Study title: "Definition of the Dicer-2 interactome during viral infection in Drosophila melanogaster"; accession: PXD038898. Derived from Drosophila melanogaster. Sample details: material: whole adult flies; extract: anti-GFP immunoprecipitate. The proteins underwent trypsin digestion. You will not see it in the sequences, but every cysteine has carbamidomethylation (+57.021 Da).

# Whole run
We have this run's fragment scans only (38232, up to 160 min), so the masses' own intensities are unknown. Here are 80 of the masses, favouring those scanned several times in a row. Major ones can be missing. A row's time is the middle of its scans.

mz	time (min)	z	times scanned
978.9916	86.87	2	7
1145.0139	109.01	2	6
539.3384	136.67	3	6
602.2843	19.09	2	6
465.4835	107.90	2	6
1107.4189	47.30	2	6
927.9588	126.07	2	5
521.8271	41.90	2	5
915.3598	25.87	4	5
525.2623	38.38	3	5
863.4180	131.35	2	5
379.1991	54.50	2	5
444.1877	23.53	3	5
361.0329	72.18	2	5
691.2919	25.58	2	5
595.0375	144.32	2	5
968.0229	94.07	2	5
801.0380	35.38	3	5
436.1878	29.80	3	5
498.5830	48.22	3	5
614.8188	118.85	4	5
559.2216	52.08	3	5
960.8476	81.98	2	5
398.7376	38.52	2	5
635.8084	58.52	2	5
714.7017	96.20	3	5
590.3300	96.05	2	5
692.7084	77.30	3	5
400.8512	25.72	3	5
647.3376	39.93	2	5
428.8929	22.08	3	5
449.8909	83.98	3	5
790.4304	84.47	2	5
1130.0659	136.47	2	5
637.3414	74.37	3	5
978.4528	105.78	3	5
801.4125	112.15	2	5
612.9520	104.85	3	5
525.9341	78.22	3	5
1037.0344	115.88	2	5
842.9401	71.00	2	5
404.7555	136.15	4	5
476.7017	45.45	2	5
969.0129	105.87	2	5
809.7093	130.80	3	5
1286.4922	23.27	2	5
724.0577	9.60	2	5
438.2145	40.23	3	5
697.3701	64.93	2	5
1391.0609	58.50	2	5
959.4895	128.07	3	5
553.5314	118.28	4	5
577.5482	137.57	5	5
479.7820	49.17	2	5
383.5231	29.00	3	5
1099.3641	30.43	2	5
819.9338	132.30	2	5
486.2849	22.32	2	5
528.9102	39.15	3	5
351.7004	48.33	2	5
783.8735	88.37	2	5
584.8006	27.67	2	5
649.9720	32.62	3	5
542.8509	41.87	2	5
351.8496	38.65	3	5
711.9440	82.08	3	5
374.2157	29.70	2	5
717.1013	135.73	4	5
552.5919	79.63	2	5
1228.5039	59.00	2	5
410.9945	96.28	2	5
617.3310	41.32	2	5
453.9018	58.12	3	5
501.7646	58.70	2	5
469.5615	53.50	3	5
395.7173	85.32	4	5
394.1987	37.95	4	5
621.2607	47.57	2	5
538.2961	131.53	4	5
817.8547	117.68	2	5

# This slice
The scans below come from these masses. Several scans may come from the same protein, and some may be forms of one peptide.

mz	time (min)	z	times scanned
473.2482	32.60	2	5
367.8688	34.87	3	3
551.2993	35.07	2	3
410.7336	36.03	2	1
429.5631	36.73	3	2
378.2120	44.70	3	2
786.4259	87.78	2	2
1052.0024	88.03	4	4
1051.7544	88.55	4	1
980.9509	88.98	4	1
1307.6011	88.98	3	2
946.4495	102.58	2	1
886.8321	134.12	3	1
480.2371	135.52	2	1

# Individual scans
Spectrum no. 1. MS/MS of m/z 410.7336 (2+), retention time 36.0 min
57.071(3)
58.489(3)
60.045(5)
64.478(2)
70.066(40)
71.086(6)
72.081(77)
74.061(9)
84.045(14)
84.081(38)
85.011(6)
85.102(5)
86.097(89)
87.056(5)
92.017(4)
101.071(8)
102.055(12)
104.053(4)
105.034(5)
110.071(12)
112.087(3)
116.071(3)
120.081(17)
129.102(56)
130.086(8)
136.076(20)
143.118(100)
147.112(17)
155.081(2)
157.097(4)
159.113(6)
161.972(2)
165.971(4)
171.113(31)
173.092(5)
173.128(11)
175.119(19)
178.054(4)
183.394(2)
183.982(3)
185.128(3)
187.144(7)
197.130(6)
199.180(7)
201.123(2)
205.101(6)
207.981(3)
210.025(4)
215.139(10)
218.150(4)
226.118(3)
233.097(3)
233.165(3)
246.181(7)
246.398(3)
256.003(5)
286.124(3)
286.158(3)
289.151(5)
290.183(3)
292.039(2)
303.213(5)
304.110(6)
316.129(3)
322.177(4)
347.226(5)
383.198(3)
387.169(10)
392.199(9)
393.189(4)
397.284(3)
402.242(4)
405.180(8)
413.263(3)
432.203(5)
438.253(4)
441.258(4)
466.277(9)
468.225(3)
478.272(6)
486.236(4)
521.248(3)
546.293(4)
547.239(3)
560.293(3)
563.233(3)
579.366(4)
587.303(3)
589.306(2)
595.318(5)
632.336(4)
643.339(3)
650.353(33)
Best hit: AVATMTVK, probability 70%
Fragment assignments: Imm-V (72.081), Imm-T (74.061), Imm-K-17 (84.081), Imm-M (104.053), y1-18 (129.102), y1-17 (130.086), a2 (143.118), y1 (147.112), b2 (171.113), y2 (246.181), y3 (347.226), int(ATMT) (405.180), y4 (478.272), y6-18 (632.336), y6 (650.353)

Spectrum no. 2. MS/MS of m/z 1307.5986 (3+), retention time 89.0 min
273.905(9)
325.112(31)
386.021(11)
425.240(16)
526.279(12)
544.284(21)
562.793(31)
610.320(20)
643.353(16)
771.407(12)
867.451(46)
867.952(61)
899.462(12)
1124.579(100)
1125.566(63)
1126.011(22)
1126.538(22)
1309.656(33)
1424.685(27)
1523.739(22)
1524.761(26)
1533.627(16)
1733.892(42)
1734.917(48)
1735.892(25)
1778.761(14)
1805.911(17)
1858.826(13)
Best hit: DGEVEGEDAESSAQQQQQQAAPIVDGQPQQQVQSGPR as its M+1 isotope, probability 20%; else DGEVEGEDAESSAQQQQQQ[Deamidated]AAPIVDGQPQQQVQSGPR, probability 10%; else DGEVEGEDAESSAQQQQQ[Deamidated]QAAPIVDGQPQQQVQSGPR, probability 10%; else DGEVEGEDAESSAQQQ[Deamidated]QQQAAPIVDGQPQQQVQSGPR, probability 10%
Deamidation and a 13C precursor both add about 1 Da.
Fragment assignments (top candidate): int(PIVD) (425.240), y5-18 (526.279), y5 (544.284), y10^2 (562.793), int(PIVDGQ) (610.320), y6 (643.353), y7 (771.407), y16^2 (867.451), y16^2 13C (867.952), y8 (899.462), y10 (1124.579), y12 (1309.656), y13 (1424.685), y14 (1523.739), y16 (1733.892)

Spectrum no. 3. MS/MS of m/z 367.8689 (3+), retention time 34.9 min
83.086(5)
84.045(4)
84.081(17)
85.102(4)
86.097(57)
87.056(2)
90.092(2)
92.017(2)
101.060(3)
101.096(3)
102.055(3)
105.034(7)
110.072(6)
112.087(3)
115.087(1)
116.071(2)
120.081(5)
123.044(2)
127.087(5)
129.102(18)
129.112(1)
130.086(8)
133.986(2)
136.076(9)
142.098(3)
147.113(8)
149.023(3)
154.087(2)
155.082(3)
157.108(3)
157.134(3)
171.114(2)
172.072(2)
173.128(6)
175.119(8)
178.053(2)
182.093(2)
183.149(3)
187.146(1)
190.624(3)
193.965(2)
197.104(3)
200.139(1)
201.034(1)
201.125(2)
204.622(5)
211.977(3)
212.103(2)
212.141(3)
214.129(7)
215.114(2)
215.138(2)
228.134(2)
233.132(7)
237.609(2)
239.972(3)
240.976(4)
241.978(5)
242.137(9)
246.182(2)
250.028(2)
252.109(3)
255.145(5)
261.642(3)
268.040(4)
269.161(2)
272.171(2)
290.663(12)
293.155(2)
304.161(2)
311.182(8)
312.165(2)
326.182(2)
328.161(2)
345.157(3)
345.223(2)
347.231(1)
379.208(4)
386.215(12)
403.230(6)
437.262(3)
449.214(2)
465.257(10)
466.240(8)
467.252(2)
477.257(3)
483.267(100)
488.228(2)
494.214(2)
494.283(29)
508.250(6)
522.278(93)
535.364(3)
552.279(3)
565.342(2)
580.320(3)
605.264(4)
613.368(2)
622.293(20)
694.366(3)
Best hit: RGPPGGPPGGPR, probability 99%
Fragment assignments: Imm-R-17 (112.087), int(GP-28) (127.087), a1 (129.112), int(GP) (155.082), y1-18 (157.108), y1 (175.119), b2-17 (197.104), b4^2 (204.622), int(PGG) (212.103), b2 (214.129), b5^2 (233.132), y5^2 (242.137), y2-17 (255.145), b6^2 (261.642), y2 (272.171), y6^2 (290.663), b3 (311.182), y3-17 (312.165), y4 (386.215), a5 (437.262), b5 (465.257), y5-17 (466.240), y5 (483.267), a6 (494.283), b6 (522.278), y6 (580.320), y8 (694.366)

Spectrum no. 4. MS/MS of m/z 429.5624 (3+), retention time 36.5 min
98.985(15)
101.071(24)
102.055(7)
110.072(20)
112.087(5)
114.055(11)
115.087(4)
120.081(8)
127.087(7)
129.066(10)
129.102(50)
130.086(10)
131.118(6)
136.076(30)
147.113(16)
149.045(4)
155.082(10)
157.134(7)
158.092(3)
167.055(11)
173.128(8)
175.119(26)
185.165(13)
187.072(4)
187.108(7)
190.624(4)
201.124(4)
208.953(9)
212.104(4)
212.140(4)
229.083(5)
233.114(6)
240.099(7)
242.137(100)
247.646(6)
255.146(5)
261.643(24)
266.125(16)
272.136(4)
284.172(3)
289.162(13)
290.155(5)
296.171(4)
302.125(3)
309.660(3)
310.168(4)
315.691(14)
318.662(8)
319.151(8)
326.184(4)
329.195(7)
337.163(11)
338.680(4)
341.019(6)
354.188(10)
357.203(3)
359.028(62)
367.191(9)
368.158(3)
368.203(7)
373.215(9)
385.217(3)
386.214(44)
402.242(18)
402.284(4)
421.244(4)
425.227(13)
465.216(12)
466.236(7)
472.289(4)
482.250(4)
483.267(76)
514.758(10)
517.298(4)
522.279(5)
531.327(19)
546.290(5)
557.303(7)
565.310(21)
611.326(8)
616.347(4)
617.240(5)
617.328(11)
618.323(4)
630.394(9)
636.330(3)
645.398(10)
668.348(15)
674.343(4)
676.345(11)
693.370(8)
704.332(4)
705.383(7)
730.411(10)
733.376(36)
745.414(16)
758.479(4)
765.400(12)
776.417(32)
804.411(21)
Best hit: GGPRGPPGGAPGGPR, probability 99%
Fragment assignments: Imm-R-17 (112.087), y1-17 (158.092), y1 (175.119), b3 (212.104), y5^2 (242.137), y2-17 (255.146), b6^2 (261.643), b7^2 (310.168), y3 (329.195), b8^2 (338.680), b9^2 (367.191), b4 (368.203), y4 (386.214), b5 (425.227), y5-17 (466.236), y5 (483.267), b6 (522.279), y7 (611.326), y8 (668.348), a9 (705.383), b9 (733.376), y9 (765.400), a10 (776.417), b10 (804.411)

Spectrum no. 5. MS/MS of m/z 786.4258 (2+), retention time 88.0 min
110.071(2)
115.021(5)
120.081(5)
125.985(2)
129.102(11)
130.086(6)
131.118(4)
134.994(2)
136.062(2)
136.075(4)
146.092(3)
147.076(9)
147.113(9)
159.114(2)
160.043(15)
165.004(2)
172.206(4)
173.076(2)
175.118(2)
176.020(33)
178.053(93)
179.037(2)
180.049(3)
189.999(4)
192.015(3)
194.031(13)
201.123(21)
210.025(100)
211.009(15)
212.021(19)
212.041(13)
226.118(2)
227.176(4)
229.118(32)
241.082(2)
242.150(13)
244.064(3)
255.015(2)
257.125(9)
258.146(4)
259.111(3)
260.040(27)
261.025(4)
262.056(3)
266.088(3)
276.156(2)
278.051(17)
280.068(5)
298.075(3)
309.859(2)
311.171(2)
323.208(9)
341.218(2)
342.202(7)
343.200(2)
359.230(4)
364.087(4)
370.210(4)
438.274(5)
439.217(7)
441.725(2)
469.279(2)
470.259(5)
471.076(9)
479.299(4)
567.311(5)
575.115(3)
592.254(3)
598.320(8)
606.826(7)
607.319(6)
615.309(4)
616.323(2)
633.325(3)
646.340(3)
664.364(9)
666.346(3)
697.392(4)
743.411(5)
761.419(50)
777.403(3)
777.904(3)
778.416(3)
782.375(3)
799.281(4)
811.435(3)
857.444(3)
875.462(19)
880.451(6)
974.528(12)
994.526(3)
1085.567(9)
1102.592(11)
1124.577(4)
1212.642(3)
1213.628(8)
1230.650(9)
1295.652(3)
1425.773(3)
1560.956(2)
Best hit: DLLQQVNPPKYEK, probability 99%
Fragment assignments: y1-18 (129.102), y1-17 (130.086), Imm-Y (136.075), y1 (147.113), a2 (201.123), b2 (229.118), y2-18 (258.146), y2 (276.156), int(VNP) (311.171), int(PPK) (323.208), b3 (342.202), int(LQQ) (370.210), y3 (439.217), int(LQQV) (469.279), b4 (470.259), y4 (567.311), b5 (598.320), y10-18^2 (606.826), y10-17^2 (607.319), y5 (664.364), b6 (697.392), y6-18 (743.411), y6 (761.419), precursor-17^2 (777.904), b7 (811.435), y7-18 (857.444), y7 (875.462), y8 (974.528), y9-17 (1085.567), y9 (1102.592), y10-18 (1212.642), y10-17 (1213.628), y10 (1230.650)

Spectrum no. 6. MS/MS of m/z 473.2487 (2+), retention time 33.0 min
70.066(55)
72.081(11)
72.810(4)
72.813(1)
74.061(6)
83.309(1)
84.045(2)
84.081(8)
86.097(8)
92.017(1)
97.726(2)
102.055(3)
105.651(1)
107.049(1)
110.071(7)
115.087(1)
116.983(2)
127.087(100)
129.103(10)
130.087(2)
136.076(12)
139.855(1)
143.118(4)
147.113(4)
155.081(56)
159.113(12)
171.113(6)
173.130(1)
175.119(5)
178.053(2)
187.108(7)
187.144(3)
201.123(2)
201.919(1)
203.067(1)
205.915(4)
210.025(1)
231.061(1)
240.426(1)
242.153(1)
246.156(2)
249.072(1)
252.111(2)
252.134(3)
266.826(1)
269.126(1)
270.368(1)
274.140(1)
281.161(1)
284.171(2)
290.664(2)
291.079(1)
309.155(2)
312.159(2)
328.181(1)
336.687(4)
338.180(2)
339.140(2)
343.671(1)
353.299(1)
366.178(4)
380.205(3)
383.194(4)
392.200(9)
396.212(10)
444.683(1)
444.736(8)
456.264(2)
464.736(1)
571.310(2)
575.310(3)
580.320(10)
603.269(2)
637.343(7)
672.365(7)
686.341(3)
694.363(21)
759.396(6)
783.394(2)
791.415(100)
Compared with scan 3, the neutral mass is about 156.10 Da lighter. The peaks in common include that scan's y1, y6, y6^2 and y8. Moved by the same mass: that scan's b3 to 155.081 (b2 here), b5 to 309.155 (b4 here), b6 to 366.178 (b5 here).
Best hit: GPPGGPPGGPR, probability 99%
Fragment assignments: Imm-P (70.066), a2 (127.087), b2 (155.081), y1 (175.119), b3 (252.134), a4 (281.161), y6^2 (290.664), b4 (309.155), a5 (338.180), b5 (366.178), y9^2 (396.212), y10^2 (444.736), precursor-17^2 (464.736), y6 (580.320), y7 (637.343), y8 (694.363), y9 (791.415)

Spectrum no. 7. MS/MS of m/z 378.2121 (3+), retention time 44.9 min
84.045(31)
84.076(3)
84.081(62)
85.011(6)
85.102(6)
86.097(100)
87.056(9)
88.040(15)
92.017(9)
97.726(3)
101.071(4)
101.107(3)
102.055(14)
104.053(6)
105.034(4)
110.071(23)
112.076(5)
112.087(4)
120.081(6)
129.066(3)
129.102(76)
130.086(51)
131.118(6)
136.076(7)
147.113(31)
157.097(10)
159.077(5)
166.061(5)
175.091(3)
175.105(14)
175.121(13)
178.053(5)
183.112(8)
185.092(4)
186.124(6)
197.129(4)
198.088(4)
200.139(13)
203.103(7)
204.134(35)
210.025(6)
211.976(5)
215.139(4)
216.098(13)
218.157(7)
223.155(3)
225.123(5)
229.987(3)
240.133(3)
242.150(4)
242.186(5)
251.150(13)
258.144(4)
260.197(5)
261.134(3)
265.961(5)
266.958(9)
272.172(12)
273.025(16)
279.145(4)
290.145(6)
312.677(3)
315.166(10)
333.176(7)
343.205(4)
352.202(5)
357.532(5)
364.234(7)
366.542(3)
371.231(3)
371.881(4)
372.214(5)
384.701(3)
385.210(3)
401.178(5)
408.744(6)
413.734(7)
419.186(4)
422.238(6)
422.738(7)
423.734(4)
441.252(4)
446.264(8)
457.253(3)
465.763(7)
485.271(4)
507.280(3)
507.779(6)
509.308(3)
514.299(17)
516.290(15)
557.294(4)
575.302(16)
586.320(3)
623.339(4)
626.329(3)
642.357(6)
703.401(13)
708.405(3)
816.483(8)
Best hit: TTNLKEIEGK, probability 99%
Fragment assignments: Imm-E-18 (84.045), Imm-K-17 (84.081), Imm-L/I (86.097), Imm-N (87.056), Imm-K (101.107), Imm-E (102.055), y1-18 (129.102), y1-17 (130.086), y1 (147.113), a2 (175.105), b2-18 (185.092), y2-18 (186.124), b2 (203.103), y2 (204.134), y3-18 (315.166), y3 (333.176), y6^2 (352.202), int(LKE) (371.231), y7^2 (408.744), y4 (446.264), y8-17^2 (457.253), y8^2 (465.763), int(NLKE) (485.271), y9-18^2 (507.280), y9-17^2 (507.779), y9^2 (516.290), y5-18 (557.294), y5 (575.302), y6 (703.401), y7 (816.483)

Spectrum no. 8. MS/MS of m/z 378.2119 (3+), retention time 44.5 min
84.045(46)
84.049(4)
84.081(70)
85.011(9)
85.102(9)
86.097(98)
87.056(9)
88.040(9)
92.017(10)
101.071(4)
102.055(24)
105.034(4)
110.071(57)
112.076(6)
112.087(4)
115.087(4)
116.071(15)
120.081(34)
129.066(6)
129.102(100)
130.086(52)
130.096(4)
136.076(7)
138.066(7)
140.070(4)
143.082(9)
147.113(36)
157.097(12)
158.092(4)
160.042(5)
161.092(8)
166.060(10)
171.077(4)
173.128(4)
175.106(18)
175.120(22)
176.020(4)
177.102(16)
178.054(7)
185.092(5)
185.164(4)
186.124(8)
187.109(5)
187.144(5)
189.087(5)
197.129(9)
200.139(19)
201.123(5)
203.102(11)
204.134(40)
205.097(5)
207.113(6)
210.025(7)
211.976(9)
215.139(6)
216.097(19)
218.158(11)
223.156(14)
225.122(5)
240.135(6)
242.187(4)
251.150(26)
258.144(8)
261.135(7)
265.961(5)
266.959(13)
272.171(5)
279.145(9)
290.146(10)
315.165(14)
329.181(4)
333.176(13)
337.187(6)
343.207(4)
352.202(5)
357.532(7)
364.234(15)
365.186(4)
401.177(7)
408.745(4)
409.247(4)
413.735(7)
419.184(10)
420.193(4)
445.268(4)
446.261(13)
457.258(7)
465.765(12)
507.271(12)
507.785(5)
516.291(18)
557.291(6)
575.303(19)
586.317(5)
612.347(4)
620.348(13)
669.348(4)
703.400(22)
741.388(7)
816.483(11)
Same precursor as scan 7 and at about the same time. Recurring here: that scan's y4, y5, y6, y6^2, y7, y7^2, y8^2 and y9^2.
Best hit: TTNLKEIEGK, probability 99%
Fragment assignments: Imm-E-18 (84.045), Imm-K-17 (84.081), Imm-L/I (86.097), Imm-N (87.056), Imm-E (102.055), y1-18 (129.102), y1-17 (130.086), y1 (147.113), a2 (175.106), b2-18 (185.092), y2-18 (186.124), y2-17 (187.109), b2 (203.102), y2 (204.134), y3-18 (315.165), int(TNL) (329.181), y3 (333.176), y6^2 (352.202), y7^2 (408.745), y7^2 13C (409.247), y4 (446.261), y8^2 (465.765), y9^2 (516.291), y5-18 (557.291), y5 (575.303), y6 (703.400), y7 (816.483)

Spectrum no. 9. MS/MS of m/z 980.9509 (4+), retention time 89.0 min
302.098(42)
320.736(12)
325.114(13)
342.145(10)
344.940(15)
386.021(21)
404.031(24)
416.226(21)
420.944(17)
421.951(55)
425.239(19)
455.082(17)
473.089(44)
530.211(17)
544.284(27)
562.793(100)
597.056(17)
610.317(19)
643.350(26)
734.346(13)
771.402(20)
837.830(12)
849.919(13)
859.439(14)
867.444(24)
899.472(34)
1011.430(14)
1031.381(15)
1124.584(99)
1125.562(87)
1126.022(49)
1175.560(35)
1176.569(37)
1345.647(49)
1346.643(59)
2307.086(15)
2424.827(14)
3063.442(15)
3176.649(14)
Best hit: DGEVEGEDAESSAQQQQQQAAPIVDGQPQQQVQSGPR as its M+1 isotope, probability 20%; else DGEVEGEDAESSAQQQQQQ[Deamidated]AAPIVDGQPQQQVQSGPR, probability 10%; else DGEVEGEDAESSAQQ[Deamidated]QQQQAAPIVDGQPQQQVQSGPR, probability 10%; else DGEVEGEDAESSAQQQ[Deamidated]QQQAAPIVDGQPQQQVQSGPR, probability 10%
Deamidation and a 13C precursor both add about 1 Da.
Fragment assignments (top candidate): b3 (302.098), y4 (416.226), int(PIVD) (425.239), b5 (530.211), y5 (544.284), y10^2 (562.793), int(PIVDGQ) (610.317), y6 (643.350), y7 (771.402), y16^2 (867.444), y8 (899.472), b10 (1031.381), y10 (1124.584)

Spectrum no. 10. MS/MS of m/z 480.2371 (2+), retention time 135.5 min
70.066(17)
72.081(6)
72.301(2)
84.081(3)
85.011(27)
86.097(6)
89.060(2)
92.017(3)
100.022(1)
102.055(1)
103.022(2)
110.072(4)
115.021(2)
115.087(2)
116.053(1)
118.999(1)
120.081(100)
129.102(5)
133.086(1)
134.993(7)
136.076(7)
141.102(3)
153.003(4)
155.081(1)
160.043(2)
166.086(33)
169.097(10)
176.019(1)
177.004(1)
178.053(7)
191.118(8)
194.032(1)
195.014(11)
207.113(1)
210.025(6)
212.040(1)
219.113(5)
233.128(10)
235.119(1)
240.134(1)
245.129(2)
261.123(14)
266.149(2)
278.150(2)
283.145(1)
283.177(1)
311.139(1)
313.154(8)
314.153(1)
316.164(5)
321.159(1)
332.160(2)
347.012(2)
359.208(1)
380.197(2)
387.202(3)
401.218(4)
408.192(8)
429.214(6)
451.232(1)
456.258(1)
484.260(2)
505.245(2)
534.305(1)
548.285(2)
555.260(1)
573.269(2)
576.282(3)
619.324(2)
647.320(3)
Best hit: FAPAPYFF, probability 98%
Fragment assignments: Imm-P (70.066), Imm-F (120.081), Imm-Y (136.076), int(AP-28) (141.102), y1 (166.086), int(AP) (169.097), a2 (191.118), b2 (219.113), int(PY-28) (233.128), int(APA) (240.134), int(PY) (261.123), int(PAP) (266.149), int(YF-28) (283.145), int(YF) (311.139), y2 (313.154), b3 (316.164), int(APY) (332.160), a4 (359.208), b4 (387.202), int(PYF) (408.192), int(PAPY) (429.214), a5 (456.258), b5 (484.260), y4-18 (555.260), y4 (573.269), int(PAPYF) (576.282), a6 (619.324), b6 (647.320)

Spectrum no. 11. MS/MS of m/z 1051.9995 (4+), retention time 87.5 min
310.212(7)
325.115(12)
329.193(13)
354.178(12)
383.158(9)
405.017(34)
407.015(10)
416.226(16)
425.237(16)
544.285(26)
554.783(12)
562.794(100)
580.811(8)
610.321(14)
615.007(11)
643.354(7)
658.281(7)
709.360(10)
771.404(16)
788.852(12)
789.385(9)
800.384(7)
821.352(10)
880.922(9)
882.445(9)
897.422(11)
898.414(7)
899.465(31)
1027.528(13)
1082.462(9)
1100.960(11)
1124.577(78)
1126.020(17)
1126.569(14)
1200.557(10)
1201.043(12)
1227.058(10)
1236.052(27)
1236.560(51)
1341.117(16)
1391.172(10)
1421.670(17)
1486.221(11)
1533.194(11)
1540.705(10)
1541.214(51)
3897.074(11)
Best hit: RKDGEVEGEDAESSAQQQQQQAAPIVDGQ[Deamidated]PQQQVQSGPR, probability 20%; else RKDGEVEGEDAESSAQQQQQQAAPIVDGQPQQQVQSGPR as its M+1 isotope, probability 15%; else RKDGEVEGEDAESSAQQQ[Deamidated]QQQAAPIVDGQPQQQVQSGPR, probability 10%; else RKDGEVEGEDAESSAQQQQ[Deamidated]QQAAPIVDGQPQQQVQSGPR, probability 10%
Fragment assignments (top candidate): int(PIV) (310.212), y3 (329.193), int(PQQ) (354.178), y4 (416.226), int(PIVD) (425.237), y5 (544.285), y10^2 (562.794), y6 (643.354), b12^2 (658.281), int(PQQQVQ) (709.360), y7 (771.404), y8-17 (882.445), y8 (899.465), y9 (1027.528), y10 (1124.577), b22^2 (1200.557), b23-18^2 (1227.058), b23^2 (1236.052), b23^2 13C (1236.560), b25^2 (1341.117), b29^2 (1541.214)

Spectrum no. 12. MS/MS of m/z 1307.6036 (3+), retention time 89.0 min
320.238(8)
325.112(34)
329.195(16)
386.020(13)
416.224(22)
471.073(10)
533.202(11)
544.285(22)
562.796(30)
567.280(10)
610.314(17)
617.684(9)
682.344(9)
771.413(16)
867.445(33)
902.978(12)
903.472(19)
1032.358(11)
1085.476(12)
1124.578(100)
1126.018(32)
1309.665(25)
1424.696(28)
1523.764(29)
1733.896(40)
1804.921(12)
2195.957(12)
Best hit: DGEVEGEDAESSAQQQQQQAAPIVDGQPQQQVQSGPR as its M+1 isotope, probability 85%
Fragment assignments: y3 (329.195), y4 (416.224), y5 (544.285), y10^2 (562.796), y7 (771.413), y16^2 (867.445), y17^2 (902.978), y17^2 13C (903.472), y10 (1124.578), y12 (1309.665), y13 (1424.696), y14 (1523.764), y16 (1733.896), y17 (1804.921)

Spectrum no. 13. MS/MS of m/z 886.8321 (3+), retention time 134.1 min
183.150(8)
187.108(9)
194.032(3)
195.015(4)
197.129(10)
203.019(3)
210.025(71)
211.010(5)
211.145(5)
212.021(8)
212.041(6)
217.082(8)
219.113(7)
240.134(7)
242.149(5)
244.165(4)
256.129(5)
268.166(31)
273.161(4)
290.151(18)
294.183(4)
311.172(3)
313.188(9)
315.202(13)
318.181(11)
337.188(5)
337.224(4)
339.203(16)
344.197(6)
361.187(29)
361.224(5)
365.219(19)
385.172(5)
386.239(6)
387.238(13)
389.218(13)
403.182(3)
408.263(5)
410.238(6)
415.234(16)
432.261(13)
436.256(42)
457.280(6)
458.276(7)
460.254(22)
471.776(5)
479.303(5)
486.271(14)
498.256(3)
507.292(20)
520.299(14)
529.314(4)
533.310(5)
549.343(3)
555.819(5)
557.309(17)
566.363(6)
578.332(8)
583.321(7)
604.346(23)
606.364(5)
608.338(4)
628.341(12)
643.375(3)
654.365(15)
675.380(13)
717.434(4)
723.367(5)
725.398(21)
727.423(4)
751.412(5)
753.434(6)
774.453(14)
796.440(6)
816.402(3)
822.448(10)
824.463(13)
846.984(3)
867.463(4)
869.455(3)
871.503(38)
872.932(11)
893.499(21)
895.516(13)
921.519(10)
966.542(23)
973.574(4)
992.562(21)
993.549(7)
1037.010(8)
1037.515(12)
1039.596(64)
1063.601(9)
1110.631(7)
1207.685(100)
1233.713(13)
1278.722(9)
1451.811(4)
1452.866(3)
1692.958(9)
Best hit: VAFAAPAPVAAPLGFAPAPAPVAFAAPAK, probability 99%
Fragment assignments: int(PL-28) (183.150), int(PV) (197.129), int(PL) (211.145), int(AF) (219.113), int(AAP) (240.134), int(VAA) (242.149), int(APV) (268.166), int(AFA) (290.151), int(AAPA) (311.172), y3 (315.202), b3 (318.181), int(APAP) (337.188), int(APVA) (339.203), int(AFAA) (361.187), a4 (361.224), int(PAPV) (365.219), y4 (386.239), b4 (389.218), int(PLGF) (415.234), a5 (432.261), y9^2 (436.256), y5 (457.280), b5 (460.254), y10^2 (471.776), int(PLGFA) (486.271), int(PAPVAA) (507.292), y11^2 (520.299), a6 (529.314), int(PAPAPV) (533.310), int(PVAAPL) (549.343), y12^2 (555.819), b6 (557.309), int(PLGFAP) (583.321), y6 (604.346), b7 (628.341), y7 (675.380), b8 (725.398), y8 (774.453), b9 (824.463), y18^2 (846.984), y9 (871.503), b10 (895.516), b11 (966.542), y11 (1039.596), b12 (1063.601), y12 (1110.631), y13 (1207.685), b14 (1233.713), y14 (1278.722), b16 (1451.811), y18 (1692.958)

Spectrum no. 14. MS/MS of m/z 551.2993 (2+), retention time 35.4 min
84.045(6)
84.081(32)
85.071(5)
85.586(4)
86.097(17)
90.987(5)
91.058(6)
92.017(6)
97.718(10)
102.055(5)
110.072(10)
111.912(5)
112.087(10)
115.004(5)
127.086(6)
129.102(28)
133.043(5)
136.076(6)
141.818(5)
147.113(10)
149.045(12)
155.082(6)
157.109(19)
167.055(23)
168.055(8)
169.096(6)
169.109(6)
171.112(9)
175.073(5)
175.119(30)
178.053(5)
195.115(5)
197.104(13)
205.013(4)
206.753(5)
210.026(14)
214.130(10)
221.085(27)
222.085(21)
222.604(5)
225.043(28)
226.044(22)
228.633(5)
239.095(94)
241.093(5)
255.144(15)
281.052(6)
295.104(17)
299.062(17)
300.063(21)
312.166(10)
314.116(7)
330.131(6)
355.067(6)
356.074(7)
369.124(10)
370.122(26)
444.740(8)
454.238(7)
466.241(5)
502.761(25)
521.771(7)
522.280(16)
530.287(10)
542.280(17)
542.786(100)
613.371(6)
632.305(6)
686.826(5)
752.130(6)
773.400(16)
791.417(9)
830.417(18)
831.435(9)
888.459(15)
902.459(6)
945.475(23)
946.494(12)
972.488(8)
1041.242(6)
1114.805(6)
The same neutral mass as scan 3, at another charge. The peaks in common include that scan's b2, b6 and y1.
Best hit: RGPPGGPPGGPR, probability 99%
Fragment assignments: Imm-R-17 (112.087), y1-18 (157.109), y1 (175.119), b2-17 (197.104), b2 (214.130), y2-17 (255.144), y3-17 (312.166), y10^2 (444.740), y5-17 (466.241), b6 (522.280), precursor-17^2 (542.786), b9 (773.400), y9 (791.417), b10 (830.417), y10 (888.459), y11 (945.475)

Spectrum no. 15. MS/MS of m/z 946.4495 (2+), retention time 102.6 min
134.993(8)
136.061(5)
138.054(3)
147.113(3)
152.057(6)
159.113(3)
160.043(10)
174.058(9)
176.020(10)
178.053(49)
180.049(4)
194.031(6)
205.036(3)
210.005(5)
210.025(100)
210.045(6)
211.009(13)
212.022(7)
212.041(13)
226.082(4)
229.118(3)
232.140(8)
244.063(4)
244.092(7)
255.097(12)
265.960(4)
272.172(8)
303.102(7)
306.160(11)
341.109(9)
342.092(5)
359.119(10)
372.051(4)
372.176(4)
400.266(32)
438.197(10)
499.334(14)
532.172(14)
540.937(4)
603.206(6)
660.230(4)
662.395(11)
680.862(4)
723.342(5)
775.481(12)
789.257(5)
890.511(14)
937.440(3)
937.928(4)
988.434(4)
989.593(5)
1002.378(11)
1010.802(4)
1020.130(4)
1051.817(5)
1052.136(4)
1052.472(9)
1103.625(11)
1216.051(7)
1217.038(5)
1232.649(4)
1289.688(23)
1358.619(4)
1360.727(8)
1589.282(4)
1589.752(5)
Best hit: [Acetyl]-MENDAGENVDLYVPRK, probability 99%
Fragment assignments: y1 (147.113), b1 (174.058), int(DAG) (244.092), b2 (303.102), int(END-18) (341.109), int(END) (359.119), y3 (400.266), y4 (499.334), b4 (532.172), b5 (603.206), b6 (660.230), y5 (662.395), y12^2 (680.862), y6 (775.481), b7 (789.257), y7 (890.511), precursor-18^2 (937.440), precursor-17^2 (937.928), y8 (989.593), b9 (1002.378), y9 (1103.625), y10 (1232.649), y11 (1289.688), y12 (1360.727)

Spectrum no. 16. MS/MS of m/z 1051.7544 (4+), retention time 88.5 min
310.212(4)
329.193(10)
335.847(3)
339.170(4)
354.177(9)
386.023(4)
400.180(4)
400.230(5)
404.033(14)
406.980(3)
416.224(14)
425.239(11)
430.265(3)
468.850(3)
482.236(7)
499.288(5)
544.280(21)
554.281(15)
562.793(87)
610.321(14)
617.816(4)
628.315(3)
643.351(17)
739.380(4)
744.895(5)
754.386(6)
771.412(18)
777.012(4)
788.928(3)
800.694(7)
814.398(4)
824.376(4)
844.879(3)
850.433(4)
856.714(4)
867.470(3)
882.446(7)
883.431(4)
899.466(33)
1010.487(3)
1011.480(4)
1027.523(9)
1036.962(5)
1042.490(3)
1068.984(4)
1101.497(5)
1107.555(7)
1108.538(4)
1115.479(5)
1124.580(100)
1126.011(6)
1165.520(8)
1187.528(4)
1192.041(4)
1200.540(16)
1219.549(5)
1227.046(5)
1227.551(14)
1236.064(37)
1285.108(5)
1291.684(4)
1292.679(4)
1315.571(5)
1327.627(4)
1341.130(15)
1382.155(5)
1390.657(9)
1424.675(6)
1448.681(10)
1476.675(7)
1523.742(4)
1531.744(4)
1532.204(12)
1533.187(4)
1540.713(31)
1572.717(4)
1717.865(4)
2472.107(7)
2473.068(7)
Best hit: RKDGEVEGEDAESSAQQQQQQAAPIVDGQPQQQVQSGPR, probability 99%
Fragment assignments: int(PIV) (310.212), y3 (329.193), int(QPQ) (354.177), int(VDGQ) (400.180), b3 (400.230), y4 (416.224), int(PIVD) (425.239), int(QPQQ) (482.236), y5 (544.280), y10-17^2 (554.281), y10^2 (562.793), int(PIVDGQ) (610.321), y11-18^2 (617.816), y6 (643.351), y7-17 (754.386), y7 (771.412), b21^3 (777.012), b22^3 (800.694), b7 (814.398), b23^3 (824.376), b16^2 (844.879), b24^3 (856.714), y8-17 (882.446), y8 (899.466), y9-17 (1010.487), y9 (1027.523), b19^2 (1036.962), y10-17 (1107.555), b10 (1115.479), y10 (1124.580), b22-17^2 (1192.041), b22^2 (1200.540), b23-18^2 (1227.046), b23-17^2 (1227.551), b23^2 (1236.064), b12 (1315.571), b25^2 (1341.130), b26-17^2 (1382.155), b26^2 (1390.657), y13 (1424.675), b28^2 (1476.675), y14 (1523.742), b29-17^2 (1532.204), b29^2 (1540.713)

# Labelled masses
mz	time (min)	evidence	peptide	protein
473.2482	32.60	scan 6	GPPGGPPGGPR	yps
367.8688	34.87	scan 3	RGPPGGPPGGPR	yps
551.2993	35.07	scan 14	RGPPGGPPGGPR	yps
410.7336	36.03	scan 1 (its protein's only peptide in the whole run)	AVATMTVK (uncertain)	RIOK1, if the peptide is right (rests on one peptide)
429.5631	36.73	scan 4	GGPRGPPGGAPGGPR	yps
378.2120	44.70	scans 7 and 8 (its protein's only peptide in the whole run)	TTNLKEIEGK	hts (rests on one peptide)
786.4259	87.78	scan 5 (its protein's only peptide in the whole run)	DLLQQVNPPKYEK	Mhc-RB (rests on one peptide)
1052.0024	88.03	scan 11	RKDGEVEGEDAESSAQQQQQQAAPIVDGQ[Deamidated]PQQQVQSGPR (only a guess)	yps, if the peptide is right
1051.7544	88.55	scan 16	RKDGEVEGEDAESSAQQQQQQAAPIVDGQPQQQVQSGPR	yps
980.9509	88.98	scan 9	DGEVEGEDAESSAQQQQQQAAPIVDGQPQQQVQSGPR as its M+1 isotope (only a guess)	yps, if the peptide is right
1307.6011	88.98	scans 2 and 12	DGEVEGEDAESSAQQQQQQAAPIVDGQPQQQVQSGPR as its M+1 isotope	yps
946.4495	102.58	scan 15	[Acetyl]-MENDAGENVDLYVPRK	RpS21
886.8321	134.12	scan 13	VAFAAPAPVAAPLGFAPAPAPVAFAAPAK	RE26528p (Q8SWS3)
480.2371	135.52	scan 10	FAPAPYFF	RE26528p (Q8SWS3)

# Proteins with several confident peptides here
- Scans 3, 4, 6, 12, 14 and 16: 5 peptides of LD37574p (yps, Q95RE4). These scans cover residues 158-196 and 204-230 of its 352 residues. Scans 2, 9 and 11 may belong here too.
- Scans 10 and 13: 2 peptides of RE26528p (BcDNA:RE26528, Q8SWS3). These scans cover residues 122-150 and 174-181 of its 181 residues.